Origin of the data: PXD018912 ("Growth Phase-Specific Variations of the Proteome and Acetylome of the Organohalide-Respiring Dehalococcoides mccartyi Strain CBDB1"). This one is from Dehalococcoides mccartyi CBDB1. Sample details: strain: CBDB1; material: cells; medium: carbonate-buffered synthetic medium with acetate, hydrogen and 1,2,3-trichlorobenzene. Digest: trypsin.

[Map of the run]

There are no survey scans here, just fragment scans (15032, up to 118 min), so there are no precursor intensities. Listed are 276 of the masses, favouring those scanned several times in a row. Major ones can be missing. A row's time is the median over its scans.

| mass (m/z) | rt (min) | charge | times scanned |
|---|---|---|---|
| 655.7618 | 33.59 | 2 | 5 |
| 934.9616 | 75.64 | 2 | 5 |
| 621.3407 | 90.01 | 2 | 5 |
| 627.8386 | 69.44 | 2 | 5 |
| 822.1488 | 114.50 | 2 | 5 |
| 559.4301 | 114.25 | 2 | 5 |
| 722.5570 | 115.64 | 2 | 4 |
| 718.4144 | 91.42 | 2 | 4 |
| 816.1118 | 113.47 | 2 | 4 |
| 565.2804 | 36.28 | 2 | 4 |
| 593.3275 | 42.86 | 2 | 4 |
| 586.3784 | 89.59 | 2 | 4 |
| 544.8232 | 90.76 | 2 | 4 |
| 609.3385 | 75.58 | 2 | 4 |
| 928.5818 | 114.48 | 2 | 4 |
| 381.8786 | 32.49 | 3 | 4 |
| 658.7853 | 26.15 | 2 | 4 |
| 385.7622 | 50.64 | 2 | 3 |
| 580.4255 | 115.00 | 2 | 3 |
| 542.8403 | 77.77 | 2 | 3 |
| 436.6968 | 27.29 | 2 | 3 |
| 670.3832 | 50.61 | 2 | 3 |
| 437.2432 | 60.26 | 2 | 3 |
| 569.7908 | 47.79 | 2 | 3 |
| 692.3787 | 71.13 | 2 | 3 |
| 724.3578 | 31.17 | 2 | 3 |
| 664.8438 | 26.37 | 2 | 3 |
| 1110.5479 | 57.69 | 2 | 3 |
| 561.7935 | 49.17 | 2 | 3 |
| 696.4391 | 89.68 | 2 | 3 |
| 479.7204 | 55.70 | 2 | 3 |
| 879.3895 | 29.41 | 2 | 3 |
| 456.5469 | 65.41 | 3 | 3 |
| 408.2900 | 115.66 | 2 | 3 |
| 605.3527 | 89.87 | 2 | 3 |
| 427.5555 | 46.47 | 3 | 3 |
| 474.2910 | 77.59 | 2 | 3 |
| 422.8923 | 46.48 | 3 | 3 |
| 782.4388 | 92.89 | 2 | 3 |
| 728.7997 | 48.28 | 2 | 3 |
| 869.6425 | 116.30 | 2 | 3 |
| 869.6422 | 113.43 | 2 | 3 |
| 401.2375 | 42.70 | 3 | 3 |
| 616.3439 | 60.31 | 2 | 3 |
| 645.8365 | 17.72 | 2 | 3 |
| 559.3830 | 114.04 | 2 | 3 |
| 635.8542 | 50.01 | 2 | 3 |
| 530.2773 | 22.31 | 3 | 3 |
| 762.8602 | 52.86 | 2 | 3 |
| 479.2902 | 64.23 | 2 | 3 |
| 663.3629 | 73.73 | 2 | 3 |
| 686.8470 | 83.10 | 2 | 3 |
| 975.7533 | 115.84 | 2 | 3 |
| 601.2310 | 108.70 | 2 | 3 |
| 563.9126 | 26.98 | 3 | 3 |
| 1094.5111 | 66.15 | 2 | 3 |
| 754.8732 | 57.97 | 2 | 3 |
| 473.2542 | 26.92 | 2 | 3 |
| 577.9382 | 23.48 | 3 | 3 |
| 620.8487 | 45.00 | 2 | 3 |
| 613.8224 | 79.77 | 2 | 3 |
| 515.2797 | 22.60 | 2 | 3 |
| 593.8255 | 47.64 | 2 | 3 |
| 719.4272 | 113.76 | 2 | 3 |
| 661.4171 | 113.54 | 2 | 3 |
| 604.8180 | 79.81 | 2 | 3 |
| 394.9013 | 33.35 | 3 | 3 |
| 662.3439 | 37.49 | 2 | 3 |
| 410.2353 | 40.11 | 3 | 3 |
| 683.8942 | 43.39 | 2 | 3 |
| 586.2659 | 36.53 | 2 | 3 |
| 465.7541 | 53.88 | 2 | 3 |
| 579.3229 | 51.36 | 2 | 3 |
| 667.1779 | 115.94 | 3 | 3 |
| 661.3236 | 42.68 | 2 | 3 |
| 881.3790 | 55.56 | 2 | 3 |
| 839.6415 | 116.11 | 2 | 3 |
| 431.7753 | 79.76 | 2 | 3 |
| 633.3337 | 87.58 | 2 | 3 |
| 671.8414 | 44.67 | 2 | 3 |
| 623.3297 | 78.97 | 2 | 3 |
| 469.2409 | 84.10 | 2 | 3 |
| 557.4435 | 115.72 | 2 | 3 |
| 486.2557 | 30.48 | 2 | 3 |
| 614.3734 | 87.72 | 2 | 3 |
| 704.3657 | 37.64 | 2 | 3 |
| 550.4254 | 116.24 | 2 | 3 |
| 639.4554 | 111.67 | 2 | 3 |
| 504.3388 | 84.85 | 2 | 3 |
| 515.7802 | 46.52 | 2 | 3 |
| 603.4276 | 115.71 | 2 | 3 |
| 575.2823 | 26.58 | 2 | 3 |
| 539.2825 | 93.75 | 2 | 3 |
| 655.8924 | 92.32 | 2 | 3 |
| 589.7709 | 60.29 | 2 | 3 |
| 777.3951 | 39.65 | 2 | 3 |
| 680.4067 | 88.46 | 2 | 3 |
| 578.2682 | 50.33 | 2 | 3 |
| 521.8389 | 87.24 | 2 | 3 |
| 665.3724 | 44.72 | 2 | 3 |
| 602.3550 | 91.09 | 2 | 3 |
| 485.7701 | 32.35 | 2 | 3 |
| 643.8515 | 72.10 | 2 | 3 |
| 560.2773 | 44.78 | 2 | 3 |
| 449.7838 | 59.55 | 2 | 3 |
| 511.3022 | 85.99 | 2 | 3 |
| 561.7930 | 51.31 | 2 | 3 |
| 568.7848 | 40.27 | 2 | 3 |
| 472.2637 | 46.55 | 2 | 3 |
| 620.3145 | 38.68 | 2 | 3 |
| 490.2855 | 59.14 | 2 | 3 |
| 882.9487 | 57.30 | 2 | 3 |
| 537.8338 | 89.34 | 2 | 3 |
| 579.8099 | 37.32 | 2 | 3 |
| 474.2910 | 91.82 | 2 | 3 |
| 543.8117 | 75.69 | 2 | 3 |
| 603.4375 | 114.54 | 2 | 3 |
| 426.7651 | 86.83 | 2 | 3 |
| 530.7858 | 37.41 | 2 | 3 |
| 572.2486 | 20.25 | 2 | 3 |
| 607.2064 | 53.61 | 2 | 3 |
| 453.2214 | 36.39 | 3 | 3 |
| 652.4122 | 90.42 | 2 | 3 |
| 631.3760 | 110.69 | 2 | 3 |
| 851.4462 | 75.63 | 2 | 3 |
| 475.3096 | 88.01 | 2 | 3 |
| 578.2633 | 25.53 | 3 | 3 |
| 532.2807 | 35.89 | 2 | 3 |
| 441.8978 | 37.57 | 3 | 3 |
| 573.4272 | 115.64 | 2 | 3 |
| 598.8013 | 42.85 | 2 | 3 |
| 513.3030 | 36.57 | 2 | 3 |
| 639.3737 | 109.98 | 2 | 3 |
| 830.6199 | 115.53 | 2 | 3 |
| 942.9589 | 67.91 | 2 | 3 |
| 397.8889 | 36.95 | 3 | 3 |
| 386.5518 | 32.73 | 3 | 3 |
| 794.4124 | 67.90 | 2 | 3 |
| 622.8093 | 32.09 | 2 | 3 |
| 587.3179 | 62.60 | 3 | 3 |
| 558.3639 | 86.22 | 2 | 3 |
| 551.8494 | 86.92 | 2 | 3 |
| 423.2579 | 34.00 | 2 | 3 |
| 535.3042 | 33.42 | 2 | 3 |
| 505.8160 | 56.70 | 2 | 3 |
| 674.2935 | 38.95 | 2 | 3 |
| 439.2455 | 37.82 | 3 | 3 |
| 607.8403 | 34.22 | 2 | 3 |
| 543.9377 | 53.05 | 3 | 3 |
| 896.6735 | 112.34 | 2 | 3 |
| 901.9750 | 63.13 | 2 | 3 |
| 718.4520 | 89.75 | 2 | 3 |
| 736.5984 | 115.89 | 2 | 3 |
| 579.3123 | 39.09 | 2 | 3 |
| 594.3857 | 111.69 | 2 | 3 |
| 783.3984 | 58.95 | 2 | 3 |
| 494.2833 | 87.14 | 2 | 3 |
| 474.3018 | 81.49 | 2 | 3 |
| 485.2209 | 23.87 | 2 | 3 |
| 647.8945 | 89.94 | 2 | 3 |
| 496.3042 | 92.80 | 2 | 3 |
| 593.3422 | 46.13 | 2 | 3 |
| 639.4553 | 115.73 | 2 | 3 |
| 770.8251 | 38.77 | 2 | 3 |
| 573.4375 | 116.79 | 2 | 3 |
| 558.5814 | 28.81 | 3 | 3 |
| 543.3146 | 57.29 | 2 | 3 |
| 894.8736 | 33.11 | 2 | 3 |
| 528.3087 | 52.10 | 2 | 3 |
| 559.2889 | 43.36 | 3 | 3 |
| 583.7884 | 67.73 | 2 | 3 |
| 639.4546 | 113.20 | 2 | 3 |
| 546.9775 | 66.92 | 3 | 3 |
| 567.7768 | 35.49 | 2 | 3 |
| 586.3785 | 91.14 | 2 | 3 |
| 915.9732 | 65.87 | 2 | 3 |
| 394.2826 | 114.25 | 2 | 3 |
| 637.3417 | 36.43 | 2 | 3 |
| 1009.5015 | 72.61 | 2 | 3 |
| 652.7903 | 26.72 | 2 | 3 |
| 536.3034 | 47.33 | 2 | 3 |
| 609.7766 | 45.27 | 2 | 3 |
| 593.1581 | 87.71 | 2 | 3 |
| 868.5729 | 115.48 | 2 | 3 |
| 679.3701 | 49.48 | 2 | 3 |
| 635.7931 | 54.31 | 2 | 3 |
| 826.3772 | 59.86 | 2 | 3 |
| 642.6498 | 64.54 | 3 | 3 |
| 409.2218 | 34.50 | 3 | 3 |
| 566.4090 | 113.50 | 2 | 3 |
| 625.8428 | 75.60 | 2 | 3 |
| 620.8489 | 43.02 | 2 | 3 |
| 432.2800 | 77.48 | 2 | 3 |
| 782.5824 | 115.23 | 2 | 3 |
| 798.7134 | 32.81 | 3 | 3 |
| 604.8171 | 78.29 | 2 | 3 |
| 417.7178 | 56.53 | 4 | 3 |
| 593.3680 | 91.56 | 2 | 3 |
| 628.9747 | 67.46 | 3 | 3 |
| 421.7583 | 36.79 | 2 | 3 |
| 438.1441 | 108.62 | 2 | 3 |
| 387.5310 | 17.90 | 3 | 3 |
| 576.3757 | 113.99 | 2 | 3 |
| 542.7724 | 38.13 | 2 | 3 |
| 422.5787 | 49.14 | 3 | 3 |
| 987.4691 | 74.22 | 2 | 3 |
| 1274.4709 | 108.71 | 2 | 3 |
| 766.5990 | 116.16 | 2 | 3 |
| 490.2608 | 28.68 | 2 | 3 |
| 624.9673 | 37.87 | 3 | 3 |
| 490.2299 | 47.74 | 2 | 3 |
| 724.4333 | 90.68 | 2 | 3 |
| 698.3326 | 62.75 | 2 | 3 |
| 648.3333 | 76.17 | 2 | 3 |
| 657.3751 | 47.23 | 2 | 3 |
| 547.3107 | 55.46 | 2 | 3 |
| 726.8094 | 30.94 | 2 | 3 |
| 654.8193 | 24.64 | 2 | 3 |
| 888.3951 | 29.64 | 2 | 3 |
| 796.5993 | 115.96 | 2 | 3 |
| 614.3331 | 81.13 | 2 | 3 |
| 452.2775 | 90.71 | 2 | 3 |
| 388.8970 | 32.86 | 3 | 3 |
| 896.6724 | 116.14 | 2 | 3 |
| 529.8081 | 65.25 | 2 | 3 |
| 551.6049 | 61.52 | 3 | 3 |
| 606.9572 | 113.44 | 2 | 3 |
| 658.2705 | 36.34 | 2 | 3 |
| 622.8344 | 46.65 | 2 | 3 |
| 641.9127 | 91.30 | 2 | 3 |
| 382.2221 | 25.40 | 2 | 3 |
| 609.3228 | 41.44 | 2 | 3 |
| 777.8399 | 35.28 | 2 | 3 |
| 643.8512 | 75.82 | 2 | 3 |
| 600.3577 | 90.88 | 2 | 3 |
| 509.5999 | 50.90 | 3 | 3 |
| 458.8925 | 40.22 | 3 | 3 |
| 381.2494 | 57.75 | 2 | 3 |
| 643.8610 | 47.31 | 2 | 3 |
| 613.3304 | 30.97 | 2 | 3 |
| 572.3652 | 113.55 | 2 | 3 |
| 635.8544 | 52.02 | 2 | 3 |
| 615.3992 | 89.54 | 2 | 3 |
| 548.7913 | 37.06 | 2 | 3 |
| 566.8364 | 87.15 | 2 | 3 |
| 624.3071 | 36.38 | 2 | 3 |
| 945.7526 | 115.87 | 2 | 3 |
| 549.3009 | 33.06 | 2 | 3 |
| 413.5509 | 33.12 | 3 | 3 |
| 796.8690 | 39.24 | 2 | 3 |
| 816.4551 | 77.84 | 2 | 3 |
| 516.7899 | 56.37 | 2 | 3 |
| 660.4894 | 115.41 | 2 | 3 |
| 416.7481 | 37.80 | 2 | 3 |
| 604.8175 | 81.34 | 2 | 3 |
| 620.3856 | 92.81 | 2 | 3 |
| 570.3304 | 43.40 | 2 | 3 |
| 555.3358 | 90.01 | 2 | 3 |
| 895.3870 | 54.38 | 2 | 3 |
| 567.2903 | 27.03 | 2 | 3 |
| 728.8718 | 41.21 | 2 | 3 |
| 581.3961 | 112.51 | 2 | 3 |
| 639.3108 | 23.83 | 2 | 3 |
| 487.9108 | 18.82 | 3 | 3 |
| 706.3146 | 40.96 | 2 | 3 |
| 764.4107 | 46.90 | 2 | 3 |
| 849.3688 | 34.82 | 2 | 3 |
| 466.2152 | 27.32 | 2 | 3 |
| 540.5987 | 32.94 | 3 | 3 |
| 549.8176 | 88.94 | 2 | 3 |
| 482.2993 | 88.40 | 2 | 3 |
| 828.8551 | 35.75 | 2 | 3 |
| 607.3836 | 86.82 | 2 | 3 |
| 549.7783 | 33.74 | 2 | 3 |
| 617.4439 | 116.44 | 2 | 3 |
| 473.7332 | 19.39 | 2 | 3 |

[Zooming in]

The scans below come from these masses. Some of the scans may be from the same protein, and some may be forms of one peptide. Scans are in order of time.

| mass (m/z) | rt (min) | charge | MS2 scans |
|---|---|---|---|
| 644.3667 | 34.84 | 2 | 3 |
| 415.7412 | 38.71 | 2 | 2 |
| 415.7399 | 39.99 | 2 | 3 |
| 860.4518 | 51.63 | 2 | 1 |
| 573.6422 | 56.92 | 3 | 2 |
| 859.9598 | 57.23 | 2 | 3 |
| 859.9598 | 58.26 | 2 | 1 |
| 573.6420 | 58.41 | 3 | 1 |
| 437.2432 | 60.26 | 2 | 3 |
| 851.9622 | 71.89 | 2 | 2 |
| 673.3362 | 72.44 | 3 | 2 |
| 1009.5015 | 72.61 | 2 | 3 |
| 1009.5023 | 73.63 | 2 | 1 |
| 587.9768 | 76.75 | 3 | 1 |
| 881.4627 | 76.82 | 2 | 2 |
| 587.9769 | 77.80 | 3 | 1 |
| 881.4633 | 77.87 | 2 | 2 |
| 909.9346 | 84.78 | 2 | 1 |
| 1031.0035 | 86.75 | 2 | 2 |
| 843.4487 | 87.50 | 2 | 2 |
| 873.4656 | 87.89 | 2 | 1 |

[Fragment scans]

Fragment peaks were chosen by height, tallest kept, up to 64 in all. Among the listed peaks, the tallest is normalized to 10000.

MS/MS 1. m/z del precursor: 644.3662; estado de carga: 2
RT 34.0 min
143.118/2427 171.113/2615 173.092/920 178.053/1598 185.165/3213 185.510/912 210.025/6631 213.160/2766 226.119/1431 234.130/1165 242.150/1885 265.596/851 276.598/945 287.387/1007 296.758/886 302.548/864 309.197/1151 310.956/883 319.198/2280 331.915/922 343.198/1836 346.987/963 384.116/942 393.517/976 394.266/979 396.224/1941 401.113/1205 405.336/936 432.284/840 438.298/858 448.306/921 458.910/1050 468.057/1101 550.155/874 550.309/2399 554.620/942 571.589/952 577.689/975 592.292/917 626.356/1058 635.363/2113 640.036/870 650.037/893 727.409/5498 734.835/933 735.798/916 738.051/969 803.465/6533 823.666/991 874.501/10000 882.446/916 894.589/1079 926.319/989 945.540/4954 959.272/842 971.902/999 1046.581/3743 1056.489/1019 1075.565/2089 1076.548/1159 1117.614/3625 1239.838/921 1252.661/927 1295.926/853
Interpreted peaks:
143.118,a2
171.113,b2
173.092,AT internal
185.165,VI-CO internal
213.160,VI internal
242.150,b3
319.198,y3
343.198,b4
396.224,b5-H2O
432.284,y4
550.309,y12-H2O^2
635.363,prec-H2O^2
803.465,y8
874.501,y9
945.540,y10
1046.581,y11
1117.614,y12
Peptide call: AVATAAGNTVITAK, secure
Source protein: Conserved domain protein (cbdbA1368, A0A916NZY3)

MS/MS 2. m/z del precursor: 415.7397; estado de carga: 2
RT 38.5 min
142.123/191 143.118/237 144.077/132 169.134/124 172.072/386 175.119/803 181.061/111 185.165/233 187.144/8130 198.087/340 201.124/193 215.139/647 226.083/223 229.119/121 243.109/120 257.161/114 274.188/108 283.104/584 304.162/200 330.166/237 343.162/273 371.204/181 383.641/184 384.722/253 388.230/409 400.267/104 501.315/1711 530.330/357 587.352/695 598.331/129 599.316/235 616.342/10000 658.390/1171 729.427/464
Interpreted peaks:
175.119,y1
187.144,a2
201.124,ID-CO internal
215.139,b2
229.119,ID internal
257.161,y2-NH3
274.188,y2
330.166,b3
343.162,DLN internal
371.204,y3-NH3
388.230,y3
501.315,y4
598.331,y5-H2O
599.316,y5-NH3
616.342,y5
729.427,y6
Peptide call: TIDLNVR, secure
Source protein: Conserved domain protein (cbdbA1368, A0A916NZY3)

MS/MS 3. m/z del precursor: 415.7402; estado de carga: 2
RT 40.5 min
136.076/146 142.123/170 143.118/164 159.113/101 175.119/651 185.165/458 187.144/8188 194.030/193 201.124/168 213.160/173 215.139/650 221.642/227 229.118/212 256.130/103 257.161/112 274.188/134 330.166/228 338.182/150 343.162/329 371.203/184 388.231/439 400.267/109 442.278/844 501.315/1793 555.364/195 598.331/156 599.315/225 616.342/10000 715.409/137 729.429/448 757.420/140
Same precursor as scan 2, but 2 min later. Recurring here: scan 2's b2, b3, y1, y2, y3, y4, y5 and y6.
Interpreted peaks:
175.119,y1
187.144,a2
201.124,ID-CO internal
215.139,b2
229.118,ID internal
257.161,y2-NH3
274.188,y2
330.166,b3
343.162,DLN internal
371.203,y3-NH3
388.231,y3
501.315,y4
598.331,y5-H2O
599.315,y5-NH3
616.342,y5
729.429,y6
Peptide call: TIDLNVR, secure
Source protein: Conserved domain protein (cbdbA1368, A0A916NZY3)

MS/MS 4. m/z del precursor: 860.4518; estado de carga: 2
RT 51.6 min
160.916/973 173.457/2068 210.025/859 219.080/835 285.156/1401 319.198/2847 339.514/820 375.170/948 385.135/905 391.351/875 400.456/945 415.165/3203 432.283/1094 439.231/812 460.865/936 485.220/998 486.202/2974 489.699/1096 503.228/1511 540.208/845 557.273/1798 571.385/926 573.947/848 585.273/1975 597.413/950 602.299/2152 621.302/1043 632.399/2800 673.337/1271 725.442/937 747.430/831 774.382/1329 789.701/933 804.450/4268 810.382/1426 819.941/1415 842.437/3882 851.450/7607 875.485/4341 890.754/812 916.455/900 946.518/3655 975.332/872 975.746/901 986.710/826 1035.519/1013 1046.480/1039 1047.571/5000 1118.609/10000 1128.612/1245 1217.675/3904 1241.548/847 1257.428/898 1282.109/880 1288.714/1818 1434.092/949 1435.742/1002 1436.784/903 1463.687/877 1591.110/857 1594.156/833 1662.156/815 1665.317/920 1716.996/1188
Interpreted peaks:
219.080,M(ox)A internal
285.156,b3
319.198,y3
375.170,GVM(ox)A internal
415.165,b4-NH3
432.283,y4
439.231,b5-CH4SO
485.220,b5-H2O
486.202,b5-NH3
503.228,b5
585.273,b6-NH3
602.299,b6
632.399,y6
673.337,b7
747.430,y7
774.382,b8
804.450,y8
851.450,prec-H2O^2
875.485,y9
916.455,b10
946.518,y10
1047.571,y11
1118.609,y12
1217.675,y13
1288.714,y14
1435.742,y15
Peptide call: QGVM(ox)AVATAAGN(deam)TVITAK, secure
Source protein: Conserved domain protein (cbdbA1368, A0A916NZY3)

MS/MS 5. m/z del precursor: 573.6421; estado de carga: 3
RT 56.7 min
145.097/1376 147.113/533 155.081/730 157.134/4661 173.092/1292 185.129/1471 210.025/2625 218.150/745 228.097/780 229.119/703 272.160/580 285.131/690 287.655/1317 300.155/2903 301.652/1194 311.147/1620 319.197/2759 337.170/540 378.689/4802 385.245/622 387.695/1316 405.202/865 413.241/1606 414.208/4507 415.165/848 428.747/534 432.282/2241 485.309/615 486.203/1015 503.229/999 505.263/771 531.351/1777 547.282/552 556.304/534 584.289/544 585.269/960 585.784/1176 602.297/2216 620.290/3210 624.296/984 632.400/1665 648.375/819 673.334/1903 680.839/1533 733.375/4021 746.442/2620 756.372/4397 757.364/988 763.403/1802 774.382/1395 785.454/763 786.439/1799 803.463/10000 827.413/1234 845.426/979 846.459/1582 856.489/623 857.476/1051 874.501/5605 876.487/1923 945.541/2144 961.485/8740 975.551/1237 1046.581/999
Relative to scan 4, this peptide measures about 0.98 Da lighter. Shared peaks include that scan's b5, b6, b7, b8, y3, y4 and y6. Shifted by that mass: scan 4's y7 to 746.442, y8 to 803.463, y9 to 874.501, y10 to 945.541, y11 to 1046.581.
Interpreted peaks:
145.097,AT-CO internal
147.113,y1
155.081,AT-H2O internal
173.092,AT internal
218.150,y2
272.160,VAT internal
319.197,y3
385.245,VITA internal
415.165,b4-NH3
428.747,y9-H2O^2
432.282,y4
486.203,b5-NH3
503.229,b5
531.351,y5
584.289,b6-H2O
585.269,b6-NH3
602.297,b6
632.400,y6
673.334,b7
746.442,y7
756.372,b8-H2O
774.382,b8
785.454,y8-H2O
786.439,y8-NH3
803.463,y8
827.413,b9-H2O
845.426,b9
856.489,y9-H2O
857.476,y9-NH3
874.501,y9
945.541,y10
1046.581,y11
Peptide call: QGVM(ox)AVATAAGNTVITAK, secure
Source protein: Conserved domain protein (cbdbA1368, A0A916NZY3)
Likely also present: AIDLIDEAASK, charge 2, m/z 573.31; its peaks: b2 185.129, b3 300.155, b4 413.241, y5 505.263, y6 620.290, y7 733.375, y8 846.459, y9 961.485

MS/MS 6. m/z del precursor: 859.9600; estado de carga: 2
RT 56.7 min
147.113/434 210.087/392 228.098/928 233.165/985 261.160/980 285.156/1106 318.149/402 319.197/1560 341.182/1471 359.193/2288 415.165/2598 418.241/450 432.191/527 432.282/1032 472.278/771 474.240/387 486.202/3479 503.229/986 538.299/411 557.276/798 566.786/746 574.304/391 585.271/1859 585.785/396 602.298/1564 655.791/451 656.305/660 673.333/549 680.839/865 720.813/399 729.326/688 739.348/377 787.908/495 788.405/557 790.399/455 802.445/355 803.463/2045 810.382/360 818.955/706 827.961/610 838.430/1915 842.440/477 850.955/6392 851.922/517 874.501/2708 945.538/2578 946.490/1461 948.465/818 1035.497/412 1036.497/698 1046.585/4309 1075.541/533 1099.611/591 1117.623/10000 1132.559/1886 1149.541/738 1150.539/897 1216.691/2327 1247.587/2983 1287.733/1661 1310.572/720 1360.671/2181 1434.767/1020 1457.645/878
The same neutral mass as scan 5, at another charge and at about the same time. The peaks in common include that scan's b7, y1, y3, y4, y8, y9, y10 and y11.
Interpreted peaks:
147.113,y1
285.156,b3
318.149,VM(ox)A internal
319.197,y3
415.165,b4-NH3
432.191,b4
432.282,y4
486.202,b5-NH3
503.229,b5
538.299,b6-CH4SO
574.304,a6
585.271,b6-NH3
602.298,b6
656.305,b7-NH3
673.333,b7
803.463,y8
827.961,prec-CH4SO^2
850.955,prec-H2O^2
874.501,y9
945.538,y10
1046.585,y11
1099.611,y12-H2O
1117.623,y12
1216.691,y13
1287.733,y14
1434.767,y15
Peptide call: QGVM(ox)AVATAAGNTVITAK, secure
Source protein: Conserved domain protein (cbdbA1368, A0A916NZY3)

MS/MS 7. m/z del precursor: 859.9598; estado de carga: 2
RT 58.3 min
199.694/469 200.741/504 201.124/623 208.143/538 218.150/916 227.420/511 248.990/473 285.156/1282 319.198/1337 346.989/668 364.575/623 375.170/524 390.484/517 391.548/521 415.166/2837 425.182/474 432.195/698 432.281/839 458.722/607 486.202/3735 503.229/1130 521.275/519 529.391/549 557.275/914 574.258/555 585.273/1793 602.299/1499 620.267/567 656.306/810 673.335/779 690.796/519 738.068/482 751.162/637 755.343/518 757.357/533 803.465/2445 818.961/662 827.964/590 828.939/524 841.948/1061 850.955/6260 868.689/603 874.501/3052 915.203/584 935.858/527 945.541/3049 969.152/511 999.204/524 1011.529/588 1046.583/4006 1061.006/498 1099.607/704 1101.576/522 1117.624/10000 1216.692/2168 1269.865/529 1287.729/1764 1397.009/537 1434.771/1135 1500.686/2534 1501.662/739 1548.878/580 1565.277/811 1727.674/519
The same precursor as scan 6, but 2 min later. The peaks in common include scan 6's y8, y9, y10, y11, y12, y13, y14 and y15.
Interpreted peaks:
201.124,y2-NH3
218.150,y2
285.156,b3
319.198,y3
375.170,GVM(ox)A internal
415.166,b4-NH3
432.195,b4
432.281,y4
486.202,b5-NH3
503.229,b5
585.273,b6-NH3
602.299,b6
656.306,b7-NH3
673.335,b7
757.357,b8-NH3
803.465,y8
827.964,prec-CH4SO^2
850.955,prec-H2O^2
874.501,y9
945.541,y10
1046.583,y11
1099.607,y12-H2O
1117.624,y12
1216.692,y13
1287.729,y14
1434.771,y15
Peptide call: QGVM(ox)AVATAAGNTVITAK, secure
Source protein: Conserved domain protein (cbdbA1368, A0A916NZY3)

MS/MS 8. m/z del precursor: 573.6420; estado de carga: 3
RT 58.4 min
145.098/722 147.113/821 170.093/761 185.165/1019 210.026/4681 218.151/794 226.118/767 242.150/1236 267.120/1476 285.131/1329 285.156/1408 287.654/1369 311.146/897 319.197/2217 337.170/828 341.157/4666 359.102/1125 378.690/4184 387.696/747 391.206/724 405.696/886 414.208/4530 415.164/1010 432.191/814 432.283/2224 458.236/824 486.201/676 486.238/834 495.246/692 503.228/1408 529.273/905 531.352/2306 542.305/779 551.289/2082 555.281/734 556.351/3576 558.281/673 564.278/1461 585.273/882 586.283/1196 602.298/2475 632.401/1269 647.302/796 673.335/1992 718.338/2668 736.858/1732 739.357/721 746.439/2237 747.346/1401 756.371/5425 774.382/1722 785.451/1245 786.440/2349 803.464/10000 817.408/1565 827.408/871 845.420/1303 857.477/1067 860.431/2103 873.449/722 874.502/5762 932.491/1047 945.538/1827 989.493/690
The same precursor as scan 5, but 2 min later. The peaks in common include that scan's y3, y4, y5, y6, y7, y8, y9 and y10.
Interpreted peaks:
147.113,y1
218.151,y2
242.150,AVA internal
285.156,b3
319.197,y3
415.164,b4-NH3
432.191,b4
432.283,y4
486.201,b5-NH3
503.228,b5
531.352,y5
585.273,b6-NH3
602.298,b6
632.401,y6
673.335,b7
746.439,y7
756.371,b8-H2O
774.382,b8
785.451,y8-H2O
786.440,y8-NH3
803.464,y8
827.408,b9-H2O
845.420,b9
857.477,y9-NH3
874.502,y9
945.538,y10
Peptide call: QGVM(ox)AVATAAGNTVITAK, secure
Source protein: Conserved domain protein (cbdbA1368, A0A916NZY3)

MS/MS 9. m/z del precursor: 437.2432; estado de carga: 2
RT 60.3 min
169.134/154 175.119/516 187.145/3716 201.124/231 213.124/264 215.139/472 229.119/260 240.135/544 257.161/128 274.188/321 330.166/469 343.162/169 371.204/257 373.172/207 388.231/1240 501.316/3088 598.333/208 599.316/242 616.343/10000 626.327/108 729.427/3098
Relative to scan 3, the neutral mass is about 43.01 Da heavier. Recurring here: that scan's y1, y2, y3, y4, y5 and y6. Shifted by that mass: scan 3's b3 to 373.172.
Interpreted peaks:
175.119,y1
201.124,ID-CO internal
229.119,ID internal
240.135,b2-H2O
257.161,y2-NH3
274.188,y2
343.162,DLN internal
371.204,y3-NH3
373.172,b3
388.231,y3
501.316,y4
598.333,y5-H2O
599.316,y5-NH3
616.343,y5
729.427,y6
Peptide call: (carb)-TIDLNVR, probable
Source protein: Conserved domain protein (cbdbA1368, A0A916NZY3)

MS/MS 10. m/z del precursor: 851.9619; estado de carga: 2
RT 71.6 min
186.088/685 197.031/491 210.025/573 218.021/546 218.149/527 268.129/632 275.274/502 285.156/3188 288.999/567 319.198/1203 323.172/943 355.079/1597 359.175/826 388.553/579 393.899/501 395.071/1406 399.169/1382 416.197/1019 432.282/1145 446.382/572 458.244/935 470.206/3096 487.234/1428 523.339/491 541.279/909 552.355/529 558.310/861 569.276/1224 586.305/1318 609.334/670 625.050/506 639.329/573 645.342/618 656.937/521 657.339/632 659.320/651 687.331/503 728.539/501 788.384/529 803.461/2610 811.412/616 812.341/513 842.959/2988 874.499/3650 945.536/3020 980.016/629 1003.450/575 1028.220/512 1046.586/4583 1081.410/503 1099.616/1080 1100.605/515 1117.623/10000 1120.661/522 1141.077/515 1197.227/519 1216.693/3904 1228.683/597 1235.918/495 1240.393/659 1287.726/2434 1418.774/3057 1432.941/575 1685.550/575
Compared with scan 8, this peptide measures about 15.99 Da lighter. The peaks in common include that scan's b3, y2, y3, y4, y8, y9 and y10. Moved by the same mass: scan 8's b4 to 416.197, b5 to 487.234, b6 to 586.305, b7 to 657.339.
Interpreted peaks:
186.088,b2
218.149,y2
268.129,b3-NH3
285.156,b3
319.198,y3
359.175,GVMA internal
399.169,b4-NH3
416.197,b4
432.282,y4
470.206,b5-NH3
487.234,b5
558.310,a6
569.276,b6-NH3
586.305,b6
639.329,b7-H2O
657.339,b7
803.461,y8
811.412,b9-H2O
842.959,prec-H2O^2
874.499,y9
945.536,y10
1046.586,y11
1099.616,y12-H2O
1100.605,y12-NH3
1117.623,y12
1216.693,y13
1287.726,y14
1418.774,y15
Peptide call: QGVMAVATAAGNTVITAK, secure
Source protein: Conserved domain protein (cbdbA1368, A0A916NZY3)

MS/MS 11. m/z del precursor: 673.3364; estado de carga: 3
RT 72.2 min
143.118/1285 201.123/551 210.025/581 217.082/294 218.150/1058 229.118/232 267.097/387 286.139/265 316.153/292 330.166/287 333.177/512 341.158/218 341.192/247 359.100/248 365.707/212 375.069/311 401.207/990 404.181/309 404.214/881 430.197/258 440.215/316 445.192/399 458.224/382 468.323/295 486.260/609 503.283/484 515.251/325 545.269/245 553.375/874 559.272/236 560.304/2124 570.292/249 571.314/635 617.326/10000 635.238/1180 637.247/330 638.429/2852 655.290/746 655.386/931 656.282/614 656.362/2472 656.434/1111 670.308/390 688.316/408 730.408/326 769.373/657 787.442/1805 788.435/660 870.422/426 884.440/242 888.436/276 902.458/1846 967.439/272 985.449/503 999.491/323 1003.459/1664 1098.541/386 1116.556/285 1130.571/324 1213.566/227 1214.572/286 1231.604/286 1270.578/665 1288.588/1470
Interpreted peaks:
143.118,a2
201.123,y2-NH3
217.082,TD internal
218.150,y2
229.118,EV internal
286.139,IDG internal
316.153,y3-NH3
330.166,TEV internal
333.177,y3
365.707,y8^2
404.214,y4
440.215,b5-H2O
445.192,EVTD internal
458.224,b5
486.260,y5-NH3
503.283,y5
559.272,b6
560.304,y6
617.326,y7
670.308,b7-H2O
688.316,b7
730.408,y8
769.373,b8-H2O
870.422,b9-H2O
884.440,y10-H2O
888.436,b9
902.458,y10
985.449,b10-H2O
1003.459,b10
1098.541,b11-H2O
1130.571,y12
1213.566,b12-H2O
1214.572,b12-H2O iso1
1270.578,b13-H2O
1288.588,b13
Peptide call: GIGTETEVTDIDGIGGVADAK, secure
Source protein: Conserved domain protein (cbdbA1368, A0A916NZY3)

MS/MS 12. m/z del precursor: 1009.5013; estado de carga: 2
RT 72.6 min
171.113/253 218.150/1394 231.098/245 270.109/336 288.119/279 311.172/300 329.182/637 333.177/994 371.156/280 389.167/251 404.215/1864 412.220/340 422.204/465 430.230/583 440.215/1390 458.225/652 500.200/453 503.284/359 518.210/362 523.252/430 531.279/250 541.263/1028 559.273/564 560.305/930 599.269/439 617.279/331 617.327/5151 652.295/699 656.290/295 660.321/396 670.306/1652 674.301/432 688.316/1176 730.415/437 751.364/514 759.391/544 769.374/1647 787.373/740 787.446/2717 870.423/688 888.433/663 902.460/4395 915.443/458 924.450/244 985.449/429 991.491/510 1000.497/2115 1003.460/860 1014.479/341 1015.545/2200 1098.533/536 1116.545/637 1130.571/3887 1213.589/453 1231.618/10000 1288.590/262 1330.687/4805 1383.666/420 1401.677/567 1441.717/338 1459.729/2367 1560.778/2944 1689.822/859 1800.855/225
The same neutral mass as scan 11, in a different charge state and at about the same time. Recurring here: that scan's y3, y4, y5, y6, y7, y8, y10 and y12.
Interpreted peaks:
171.113,b2
218.150,y2
231.098,TE internal
270.109,GTE-H2O internal
288.119,GTE internal
311.172,b4-H2O
329.182,b4
333.177,y3
389.167,GTET internal
404.215,y4
430.230,a5
440.215,b5-H2O
458.225,b5
503.284,y5
531.279,a6
541.263,b6-H2O
559.273,b6
560.305,y6
617.327,y7
660.321,a7
670.306,b7-H2O
688.316,b7
730.415,y8
769.374,b8-H2O
870.423,b9-H2O
888.433,b9
902.460,y10
915.443,y19-H2O^2
924.450,y19^2
985.449,b10-H2O
1000.497,prec-H2O^2
1003.460,b10
1015.545,y11
1098.533,b11-H2O
1116.545,b11
1130.571,y12
1231.618,y13
1288.590,b13
1330.687,y14
1383.666,b14-H2O
1401.677,b14
1441.717,y15-H2O
1459.729,y15
1560.778,y16
1689.822,y17
1800.855,b19
Peptide call: GIGTETEVTDIDGIGGVADAK, secure
Source protein: Conserved domain protein (cbdbA1368, A0A916NZY3)

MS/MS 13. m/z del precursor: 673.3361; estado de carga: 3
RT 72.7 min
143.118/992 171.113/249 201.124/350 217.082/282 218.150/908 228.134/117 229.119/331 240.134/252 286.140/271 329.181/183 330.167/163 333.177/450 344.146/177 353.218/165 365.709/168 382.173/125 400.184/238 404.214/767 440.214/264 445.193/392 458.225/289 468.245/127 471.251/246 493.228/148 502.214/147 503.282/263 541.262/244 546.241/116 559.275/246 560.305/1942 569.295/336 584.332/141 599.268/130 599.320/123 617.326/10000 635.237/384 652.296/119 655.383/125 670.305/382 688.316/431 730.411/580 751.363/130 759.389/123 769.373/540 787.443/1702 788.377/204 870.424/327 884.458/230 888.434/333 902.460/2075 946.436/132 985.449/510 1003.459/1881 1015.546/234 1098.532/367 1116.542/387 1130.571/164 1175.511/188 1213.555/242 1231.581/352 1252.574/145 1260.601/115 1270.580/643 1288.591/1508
The same precursor as scan 11. The peaks in common include scan 11's y4, y5, y6, y7, y8, y8^2, y10 and y12.
Interpreted peaks:
143.118,a2
171.113,b2
201.124,y2-NH3
217.082,TD internal
218.150,y2
228.134,b3
229.119,EV internal
286.140,IDG internal
329.181,b4
330.167,TEV internal
333.177,y3
344.146,DID internal
365.709,y8^2
404.214,y4
440.214,b5-H2O
445.193,EVTD internal
458.225,b5
503.282,y5
541.262,b6-H2O
559.275,b6
560.305,y6
599.320,y7-H2O
617.326,y7
670.305,b7-H2O
688.316,b7
730.411,y8
769.373,b8-H2O
870.424,b9-H2O
888.434,b9
902.460,y10
985.449,b10-H2O
1003.459,b10
1015.546,y11
1098.532,b11-H2O
1116.542,b11
1130.571,y12
1213.555,b12-H2O
1231.581,b12
1260.601,a13
1270.580,b13-H2O
1288.591,b13
Peptide call: GIGTETEVTDIDGIGGVADAK, secure
Source protein: Conserved domain protein (cbdbA1368, A0A916NZY3)

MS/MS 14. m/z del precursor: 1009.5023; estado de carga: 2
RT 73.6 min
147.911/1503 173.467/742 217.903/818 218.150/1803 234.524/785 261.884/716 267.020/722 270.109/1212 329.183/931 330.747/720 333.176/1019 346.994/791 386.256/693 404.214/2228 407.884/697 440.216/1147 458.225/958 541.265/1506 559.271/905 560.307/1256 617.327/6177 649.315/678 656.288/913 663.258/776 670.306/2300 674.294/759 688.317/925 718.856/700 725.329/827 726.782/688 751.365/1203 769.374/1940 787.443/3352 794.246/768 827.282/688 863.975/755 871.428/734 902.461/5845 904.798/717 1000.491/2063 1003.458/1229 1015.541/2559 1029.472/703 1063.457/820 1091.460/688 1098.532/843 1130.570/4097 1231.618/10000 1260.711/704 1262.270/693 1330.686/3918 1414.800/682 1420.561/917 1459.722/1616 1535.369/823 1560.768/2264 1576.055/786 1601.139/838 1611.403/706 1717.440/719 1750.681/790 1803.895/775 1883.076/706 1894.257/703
The same precursor as scan 12. Shared peaks include that scan's y7, y10, y11, y12, y13, y14, y15 and y16.
Interpreted peaks:
218.150,y2
329.183,b4
333.176,y3
404.214,y4
440.216,b5-H2O
458.225,b5
541.265,b6-H2O
559.271,b6
560.307,y6
617.327,y7
670.306,b7-H2O
688.317,b7
769.374,b8-H2O
902.461,y10
1000.491,prec-H2O^2
1003.458,b10
1015.541,y11
1098.532,b11-H2O
1130.570,y12
1231.618,y13
1330.686,y14
1459.722,y15
1560.768,y16
Peptide call: GIGTETEVTDIDGIGGVADAK, secure
Source protein: Conserved domain protein (cbdbA1368, A0A916NZY3)

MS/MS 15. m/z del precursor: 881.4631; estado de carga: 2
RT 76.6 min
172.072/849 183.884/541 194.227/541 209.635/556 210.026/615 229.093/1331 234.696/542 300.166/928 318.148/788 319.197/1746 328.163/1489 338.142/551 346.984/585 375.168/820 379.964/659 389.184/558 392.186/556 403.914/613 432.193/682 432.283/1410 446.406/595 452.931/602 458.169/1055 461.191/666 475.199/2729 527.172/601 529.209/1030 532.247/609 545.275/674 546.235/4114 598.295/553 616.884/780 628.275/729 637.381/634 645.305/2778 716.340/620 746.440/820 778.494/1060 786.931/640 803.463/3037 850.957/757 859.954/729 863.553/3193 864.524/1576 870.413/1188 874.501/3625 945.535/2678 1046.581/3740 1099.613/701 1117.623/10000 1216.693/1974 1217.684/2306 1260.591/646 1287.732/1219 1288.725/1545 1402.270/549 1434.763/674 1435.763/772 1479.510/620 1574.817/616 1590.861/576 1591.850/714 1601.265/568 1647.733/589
Compared with scan 6, the neutral mass is about 43.01 Da heavier. Recurring here: scan 6's y8, y9, y10, y11, y12, y13, y14 and y15. Shifted by that mass: scan 6's b3 to 328.163, b4 to 475.199, b5 to 546.235, b6 to 645.305, b7 to 716.340.
Interpreted peaks:
172.072,b1
229.093,b2
300.166,a3
318.148,VM(ox)A internal
319.197,y3
328.163,b3
375.168,GVM(ox)A internal
389.184,M(ox)AVA internal
432.283,y4
458.169,b4-NH3
475.199,b4
529.209,b5-NH3
546.235,b5
628.275,b6-NH3
645.305,b6
716.340,b7
746.440,y7
786.931,y17-H2O^2
803.463,y8
870.413,b9-H2O
874.501,y9
945.535,y10
1046.581,y11
1099.613,y12-H2O
1117.623,y12
1216.693,y13
1287.732,y14
1288.725,y14 iso1
1434.763,y15
1435.763,y15 iso1
1590.861,y17
Peptide call: (carb)-QGVM(ox)AVATAAGNTVITAK, probable
Source protein: Conserved domain protein (cbdbA1368, A0A916NZY3)

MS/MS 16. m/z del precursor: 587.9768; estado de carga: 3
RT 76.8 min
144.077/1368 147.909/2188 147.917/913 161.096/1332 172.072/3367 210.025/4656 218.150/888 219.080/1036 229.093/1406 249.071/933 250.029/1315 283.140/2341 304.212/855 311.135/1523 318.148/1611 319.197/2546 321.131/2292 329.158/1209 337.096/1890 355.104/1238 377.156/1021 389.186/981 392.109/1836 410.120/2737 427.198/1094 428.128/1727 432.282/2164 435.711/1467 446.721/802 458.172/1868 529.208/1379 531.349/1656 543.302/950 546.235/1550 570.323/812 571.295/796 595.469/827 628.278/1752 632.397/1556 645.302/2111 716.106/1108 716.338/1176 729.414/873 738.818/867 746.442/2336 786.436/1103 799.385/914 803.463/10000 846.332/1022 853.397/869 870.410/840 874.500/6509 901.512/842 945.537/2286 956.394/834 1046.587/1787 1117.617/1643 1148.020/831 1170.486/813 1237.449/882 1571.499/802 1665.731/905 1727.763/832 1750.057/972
Same neutral mass as scan 15, in a different charge state and at about the same time. Recurring here: scan 15's y3, y4, y7, y8, y9, y10, y11 and y12.
Interpreted peaks:
144.077,a1
172.072,b1
218.150,y2
219.080,M(ox)A internal
229.093,b2
311.135,b3-NH3
318.148,VM(ox)A internal
319.197,y3
389.186,M(ox)AVA internal
432.282,y4
458.172,b4-NH3
529.208,b5-NH3
531.349,y5
546.235,b5
628.278,b6-NH3
632.397,y6
645.302,b6
716.338,b7
729.414,y7-NH3
746.442,y7
786.436,y8-NH3
803.463,y8
870.410,b9-H2O
874.500,y9
945.537,y10
1046.587,y11
1117.617,y12
Peptide call: (carb)-QGVM(ox)AVATAAGNTVITAK, probable
Source protein: Conserved domain protein (cbdbA1368, A0A916NZY3)

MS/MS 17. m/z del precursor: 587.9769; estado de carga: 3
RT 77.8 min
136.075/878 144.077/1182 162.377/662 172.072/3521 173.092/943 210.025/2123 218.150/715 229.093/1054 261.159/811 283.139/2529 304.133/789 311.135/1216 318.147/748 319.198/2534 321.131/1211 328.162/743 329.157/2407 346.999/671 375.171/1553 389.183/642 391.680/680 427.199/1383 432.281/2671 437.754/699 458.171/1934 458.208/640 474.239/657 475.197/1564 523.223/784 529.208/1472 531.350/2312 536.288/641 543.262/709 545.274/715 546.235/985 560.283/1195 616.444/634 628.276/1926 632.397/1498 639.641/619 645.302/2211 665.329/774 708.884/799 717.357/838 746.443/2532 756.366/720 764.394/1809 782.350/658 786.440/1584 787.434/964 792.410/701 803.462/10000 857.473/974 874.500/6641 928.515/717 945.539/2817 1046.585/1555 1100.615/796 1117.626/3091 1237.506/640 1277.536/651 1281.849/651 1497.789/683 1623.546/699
Same precursor as scan 16. Recurring here: that scan's y5, y6, y7, y8, y9, y10, y11 and y12.
Interpreted peaks:
144.077,a1
172.072,b1
173.092,AT internal
218.150,y2
229.093,b2
304.133,GVM(ox) internal
311.135,b3-NH3
318.147,VM(ox)A internal
319.198,y3
328.162,b3
375.171,GVM(ox)A internal
389.183,M(ox)AVA internal
432.281,y4
437.754,y9^2
458.171,b4-NH3
475.197,b4
529.208,b5-NH3
531.350,y5
546.235,b5
628.276,b6-NH3
632.397,y6
645.302,b6
708.884,y15-H2O^2
746.443,y7
786.440,y8-NH3
803.462,y8
857.473,y9-NH3
874.500,y9
928.515,y10-NH3
945.539,y10
1046.585,y11
1117.626,y12
Peptide call: (carb)-QGVM(ox)AVATAAGNTVITAK, probable
Source protein: Conserved domain protein (cbdbA1368, A0A916NZY3)

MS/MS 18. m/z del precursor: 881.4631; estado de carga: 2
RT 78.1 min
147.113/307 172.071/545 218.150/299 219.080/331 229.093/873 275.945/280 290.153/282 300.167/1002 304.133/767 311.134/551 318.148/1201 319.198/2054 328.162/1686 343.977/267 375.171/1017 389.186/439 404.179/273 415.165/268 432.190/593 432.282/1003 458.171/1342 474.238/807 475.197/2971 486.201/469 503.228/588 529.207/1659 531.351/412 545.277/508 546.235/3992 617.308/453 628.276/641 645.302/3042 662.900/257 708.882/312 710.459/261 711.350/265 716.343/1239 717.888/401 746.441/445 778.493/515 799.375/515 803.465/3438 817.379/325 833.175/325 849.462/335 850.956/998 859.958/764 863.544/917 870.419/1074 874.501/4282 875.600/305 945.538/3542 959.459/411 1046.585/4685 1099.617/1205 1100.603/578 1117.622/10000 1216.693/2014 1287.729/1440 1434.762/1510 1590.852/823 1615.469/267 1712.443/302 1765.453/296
The same precursor as scan 15, but 2 min later. The peaks in common include scan 15's y9, y10, y11, y12, y13, y14, y15 and y17.
Interpreted peaks:
147.113,y1
172.071,b1
218.150,y2
219.080,M(ox)A internal
229.093,b2
300.167,a3
304.133,GVM(ox) internal
311.134,b3-NH3
318.148,VM(ox)A internal
319.198,y3
328.162,b3
375.171,GVM(ox)A internal
389.186,M(ox)AVA internal
432.282,y4
458.171,b4-NH3
475.197,b4
529.207,b5-NH3
531.351,y5
546.235,b5
617.308,a6
628.276,b6-NH3
645.302,b6
708.882,y15-H2O^2
716.343,b7
717.888,y15^2
746.441,y7
799.375,b8-H2O
803.465,y8
849.462,prec-CH4SO^2
870.419,b9-H2O
874.501,y9
945.538,y10
959.459,b10
1046.585,y11
1099.617,y12-H2O
1100.603,y12-NH3
1117.622,y12
1216.693,y13
1287.729,y14
1434.762,y15
1590.852,y17
Peptide call: (carb)-QGVM(ox)AVATAAGNTVITAK, probable
Source protein: Conserved domain protein (cbdbA1368, A0A916NZY3)

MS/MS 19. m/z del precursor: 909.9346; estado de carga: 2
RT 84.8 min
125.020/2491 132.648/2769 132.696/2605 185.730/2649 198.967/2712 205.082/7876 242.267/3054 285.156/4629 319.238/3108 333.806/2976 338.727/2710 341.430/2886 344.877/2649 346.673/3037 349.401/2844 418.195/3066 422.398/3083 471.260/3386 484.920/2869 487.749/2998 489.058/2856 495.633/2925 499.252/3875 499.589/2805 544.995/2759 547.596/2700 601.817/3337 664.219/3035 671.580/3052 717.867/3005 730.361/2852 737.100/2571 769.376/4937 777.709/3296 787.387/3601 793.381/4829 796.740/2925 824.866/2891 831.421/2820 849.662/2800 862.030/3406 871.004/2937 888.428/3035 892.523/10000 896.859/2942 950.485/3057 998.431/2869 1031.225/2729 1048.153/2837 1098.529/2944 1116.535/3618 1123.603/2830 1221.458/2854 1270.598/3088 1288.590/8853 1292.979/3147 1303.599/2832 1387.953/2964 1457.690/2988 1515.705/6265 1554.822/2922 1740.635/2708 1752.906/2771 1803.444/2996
Against scan 13, this peptide measures about 199.13 Da lighter. Shared peaks include scan 13's b9, b11 and b13. Moved by the same mass: scan 13's y4 to 205.082 (y2 here), y7 to 418.195 (y5 here).
Interpreted peaks:
205.082,y2
285.156,GIGG internal
418.195,y5
769.376,b8-H2O
787.387,b8
888.428,b9
1098.529,b11-H2O
1116.535,b11
1270.598,b13-H2O
1288.590,b13
1515.705,b16
Peptide call: GIGTETEVTDIDGIGGVAD, favoured
Source protein: Conserved domain protein (cbdbA1368, A0A916NZY3), if the peptide is right

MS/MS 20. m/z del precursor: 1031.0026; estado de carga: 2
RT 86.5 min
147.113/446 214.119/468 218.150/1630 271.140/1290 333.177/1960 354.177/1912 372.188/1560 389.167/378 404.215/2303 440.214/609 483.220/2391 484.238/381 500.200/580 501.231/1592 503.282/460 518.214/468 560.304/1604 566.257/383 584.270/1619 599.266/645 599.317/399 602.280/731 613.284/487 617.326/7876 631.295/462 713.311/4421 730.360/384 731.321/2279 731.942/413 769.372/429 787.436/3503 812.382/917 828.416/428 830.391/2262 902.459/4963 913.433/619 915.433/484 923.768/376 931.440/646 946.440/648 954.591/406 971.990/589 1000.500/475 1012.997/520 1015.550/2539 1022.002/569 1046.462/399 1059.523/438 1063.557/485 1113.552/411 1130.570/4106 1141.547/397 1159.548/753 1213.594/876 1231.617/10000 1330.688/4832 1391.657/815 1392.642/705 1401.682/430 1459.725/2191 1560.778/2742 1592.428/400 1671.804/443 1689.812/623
Relative to scan 14, the neutral mass is about 43.00 Da heavier. Shared peaks include that scan's y7, y10, y11, y12, y13, y14, y15 and y16. Moved by the same mass: that scan's b4 to 372.188, b5 to 501.231, b6 to 602.280, b7 to 731.321, b10 to 1046.462.
Interpreted peaks:
147.113,y1
214.119,b2
218.150,y2
271.140,b3
333.177,y3
354.177,b4-H2O
372.188,b4
389.167,GTET internal
404.215,y4
483.220,b5-H2O
501.231,b5
503.282,y5
560.304,y6
584.270,b6-H2O
599.317,y7-H2O
602.280,b6
617.326,y7
713.311,b7-H2O
731.321,b7
787.436,y9
812.382,b8-H2O
830.391,b8
902.459,y10
913.433,b9-H2O
931.440,b9
971.990,y20-H2O^2
1015.550,y11
1022.002,prec-H2O^2
1046.462,b10
1113.552,y12-NH3
1130.570,y12
1141.547,b11-H2O
1159.548,b11
1231.617,y13
1330.688,y14
1459.725,y15
1560.778,y16
1671.804,y17-H2O
1689.812,y17
Peptide call: (carb)-GIGTETEVTDIDGIGGVADAK, probable
Source protein: Conserved domain protein (cbdbA1368, A0A916NZY3)

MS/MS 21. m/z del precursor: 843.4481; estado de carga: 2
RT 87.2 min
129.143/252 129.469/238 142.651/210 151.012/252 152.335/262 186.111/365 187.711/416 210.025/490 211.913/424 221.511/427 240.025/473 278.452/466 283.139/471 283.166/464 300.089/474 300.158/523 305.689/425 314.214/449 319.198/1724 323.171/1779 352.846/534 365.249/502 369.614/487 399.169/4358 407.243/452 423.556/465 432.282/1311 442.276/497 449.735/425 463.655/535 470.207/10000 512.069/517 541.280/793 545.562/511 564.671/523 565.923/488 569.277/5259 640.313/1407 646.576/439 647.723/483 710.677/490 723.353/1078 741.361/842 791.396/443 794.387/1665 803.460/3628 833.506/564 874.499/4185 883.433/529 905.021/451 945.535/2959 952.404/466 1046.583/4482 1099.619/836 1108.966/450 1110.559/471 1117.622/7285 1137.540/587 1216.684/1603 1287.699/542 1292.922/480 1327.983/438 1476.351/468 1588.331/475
Relative to scan 10, the neutral mass is about 17.03 Da lighter. The peaks in common include scan 10's y3, y4, y8, y9, y10, y11, y12 and y13. Moved by the same mass: that scan's b4 to 399.169, b5 to 470.207, b6 to 569.277, b7 to 640.313.
Interpreted peaks:
319.198,y3
399.169,b4
432.282,y4
470.207,b5
541.280,a6
569.277,b6
640.313,b7
723.353,b8-H2O
741.361,b8
794.387,b9-H2O
803.460,y8
874.499,y9
883.433,b10
945.535,y10
1046.583,y11
1099.619,y12-H2O
1117.622,y12
1137.540,b13-H2O
1216.684,y13
Peptide call: (pyro)-QGVMAVATAAGNTVITAK, secure
Source protein: Conserved domain protein (cbdbA1368, A0A916NZY3)

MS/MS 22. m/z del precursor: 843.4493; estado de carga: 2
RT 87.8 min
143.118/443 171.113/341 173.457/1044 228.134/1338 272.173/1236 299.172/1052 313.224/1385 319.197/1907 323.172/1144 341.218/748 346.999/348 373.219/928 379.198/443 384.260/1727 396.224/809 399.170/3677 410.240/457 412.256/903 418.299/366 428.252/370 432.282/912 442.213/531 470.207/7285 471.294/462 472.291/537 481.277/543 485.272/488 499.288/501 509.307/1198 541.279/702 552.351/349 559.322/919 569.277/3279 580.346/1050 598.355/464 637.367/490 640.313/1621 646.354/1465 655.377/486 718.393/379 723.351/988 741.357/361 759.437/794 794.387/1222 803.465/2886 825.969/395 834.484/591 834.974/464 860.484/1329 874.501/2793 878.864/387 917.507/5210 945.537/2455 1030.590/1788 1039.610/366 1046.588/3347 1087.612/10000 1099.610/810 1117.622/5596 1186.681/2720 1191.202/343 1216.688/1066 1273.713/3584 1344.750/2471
The same precursor as scan 21. The peaks in common include that scan's y3, y4, y8, y9, y10, y11, y12 and y13.
Interpreted peaks:
319.197,y3
399.170,b4
428.252,NTVI internal
432.282,y4
442.213,a5
470.207,b5
541.279,a6
569.277,b6
640.313,b7
723.351,b8-H2O
741.357,b8
794.387,b9-H2O
803.465,y8
874.501,y9
945.537,y10
1046.588,y11
1099.610,y12-H2O
1117.622,y12
1216.688,y13
Peptide call: (pyro)-QGVMAVATAAGNTVITAK, secure
Source protein: Conserved domain protein (cbdbA1368, A0A916NZY3)
Likely also present: GIGLASVGLGTLSSVTPR, charge 2, m/z 842.98; its peaks: b2 171.113, b3 228.134, y2 272.173, b4 341.218, y3 373.219, b5 412.256, y4 472.291, b6 499.288, y5 559.322, b7 598.355, y6 646.354, b8 655.377, y7 759.437, y8 860.484, y9 917.507, y10 1030.590, b12 1039.610, y11 1087.612, y12 1186.681, y13 1273.713, y14 1344.750

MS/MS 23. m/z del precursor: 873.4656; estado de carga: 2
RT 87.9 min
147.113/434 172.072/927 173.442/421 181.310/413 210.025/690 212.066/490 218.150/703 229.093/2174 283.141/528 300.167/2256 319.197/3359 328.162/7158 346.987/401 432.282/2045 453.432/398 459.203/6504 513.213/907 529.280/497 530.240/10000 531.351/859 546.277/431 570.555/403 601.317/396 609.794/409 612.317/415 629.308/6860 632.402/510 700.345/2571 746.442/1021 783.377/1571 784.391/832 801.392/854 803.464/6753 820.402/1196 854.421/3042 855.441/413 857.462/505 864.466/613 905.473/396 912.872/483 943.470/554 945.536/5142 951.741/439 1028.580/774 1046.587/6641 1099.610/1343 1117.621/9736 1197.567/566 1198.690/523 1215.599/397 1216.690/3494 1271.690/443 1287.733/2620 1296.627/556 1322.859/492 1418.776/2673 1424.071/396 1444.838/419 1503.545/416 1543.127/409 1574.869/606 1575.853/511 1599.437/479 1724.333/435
Compared with scan 16, the neutral mass is about 15.99 Da lighter. Shared peaks include scan 16's y4, y5, y6, y7, y8, y10, y11 and y12. Shifted by that mass: scan 16's b5 to 530.240, b6 to 629.308, b7 to 700.345.
Interpreted peaks:
147.113,y1
172.072,b1
212.066,b2-NH3
218.150,y2
229.093,b2
300.167,a3
319.197,y3
328.162,b3
432.282,y4
459.203,b4
513.213,b5-NH3
530.240,b5
531.351,y5
601.317,a6
629.308,b6
632.402,y6
700.345,b7
746.442,y7
783.377,b8-H2O
801.392,b8
803.464,y8
854.421,b9-H2O
864.466,prec-H2O^2
943.470,b10
945.536,y10
1028.580,y11-H2O
1046.587,y11
1099.610,y12-H2O
1117.621,y12
1197.567,b13-H2O
1198.690,y13-H2O
1216.690,y13
1287.733,y14
1296.627,b14-H2O
1418.776,y15
1574.869,y17
Peptide call: (carb)-QGVMAVATAAGNTVITAK, probable
Source protein: Conserved domain protein (cbdbA1368, A0A916NZY3)

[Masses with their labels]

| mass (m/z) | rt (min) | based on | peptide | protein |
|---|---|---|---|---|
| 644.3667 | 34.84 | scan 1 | AVATAAGNTVITAK | Conserved domain protein (A0A916NZY3) |
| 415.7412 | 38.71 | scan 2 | TIDLNVR | Conserved domain protein (A0A916NZY3) |
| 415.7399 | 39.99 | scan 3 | TIDLNVR | Conserved domain protein (A0A916NZY3) |
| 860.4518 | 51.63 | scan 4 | QGVM(ox)AVATAAGN(deam)TVITAK | Conserved domain protein (A0A916NZY3) |
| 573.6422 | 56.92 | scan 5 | QGVM(ox)AVATAAGNTVITAK | Conserved domain protein (A0A916NZY3) |
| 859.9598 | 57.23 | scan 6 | QGVM(ox)AVATAAGNTVITAK | Conserved domain protein (A0A916NZY3) |
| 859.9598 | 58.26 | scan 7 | QGVM(ox)AVATAAGNTVITAK | Conserved domain protein (A0A916NZY3) |
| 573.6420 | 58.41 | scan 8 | QGVM(ox)AVATAAGNTVITAK | Conserved domain protein (A0A916NZY3) |
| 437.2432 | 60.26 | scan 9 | (carb)-TIDLNVR | Conserved domain protein (A0A916NZY3) |
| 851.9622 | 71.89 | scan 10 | QGVMAVATAAGNTVITAK | Conserved domain protein (A0A916NZY3) |
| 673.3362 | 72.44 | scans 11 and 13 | GIGTETEVTDIDGIGGVADAK | Conserved domain protein (A0A916NZY3) |
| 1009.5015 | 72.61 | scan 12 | GIGTETEVTDIDGIGGVADAK | Conserved domain protein (A0A916NZY3) |
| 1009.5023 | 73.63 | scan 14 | GIGTETEVTDIDGIGGVADAK | Conserved domain protein (A0A916NZY3) |
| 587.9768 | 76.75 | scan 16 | (carb)-QGVM(ox)AVATAAGNTVITAK | Conserved domain protein (A0A916NZY3) |
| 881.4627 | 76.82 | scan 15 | (carb)-QGVM(ox)AVATAAGNTVITAK | Conserved domain protein (A0A916NZY3) |
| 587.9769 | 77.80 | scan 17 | (carb)-QGVM(ox)AVATAAGNTVITAK | Conserved domain protein (A0A916NZY3) |
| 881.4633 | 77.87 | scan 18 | (carb)-QGVM(ox)AVATAAGNTVITAK | Conserved domain protein (A0A916NZY3) |
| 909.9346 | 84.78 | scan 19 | GIGTETEVTDIDGIGGVAD (uncertain) | Conserved domain protein (A0A916NZY3), if the peptide is right |
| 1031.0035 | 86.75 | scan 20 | (carb)-GIGTETEVTDIDGIGGVADAK | Conserved domain protein (A0A916NZY3) |
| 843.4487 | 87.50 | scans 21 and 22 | (pyro)-QGVMAVATAAGNTVITAK | Conserved domain protein (A0A916NZY3) |
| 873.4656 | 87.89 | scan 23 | (carb)-QGVMAVATAAGNTVITAK | Conserved domain protein (A0A916NZY3) |

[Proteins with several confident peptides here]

- Scans 1, 2, 3, 4, 5, 6, 7, 8, 9, 10, 11, 12, 13, 14, 15, 16, 17, 18, 20, 21, 22 and 23: 4 peptides of Conserved domain protein (cbdbA1368, A0A916NZY3). These scans cover residues 241-258 and 336-363 of its 1015 residues. Scan 19 may belong here too.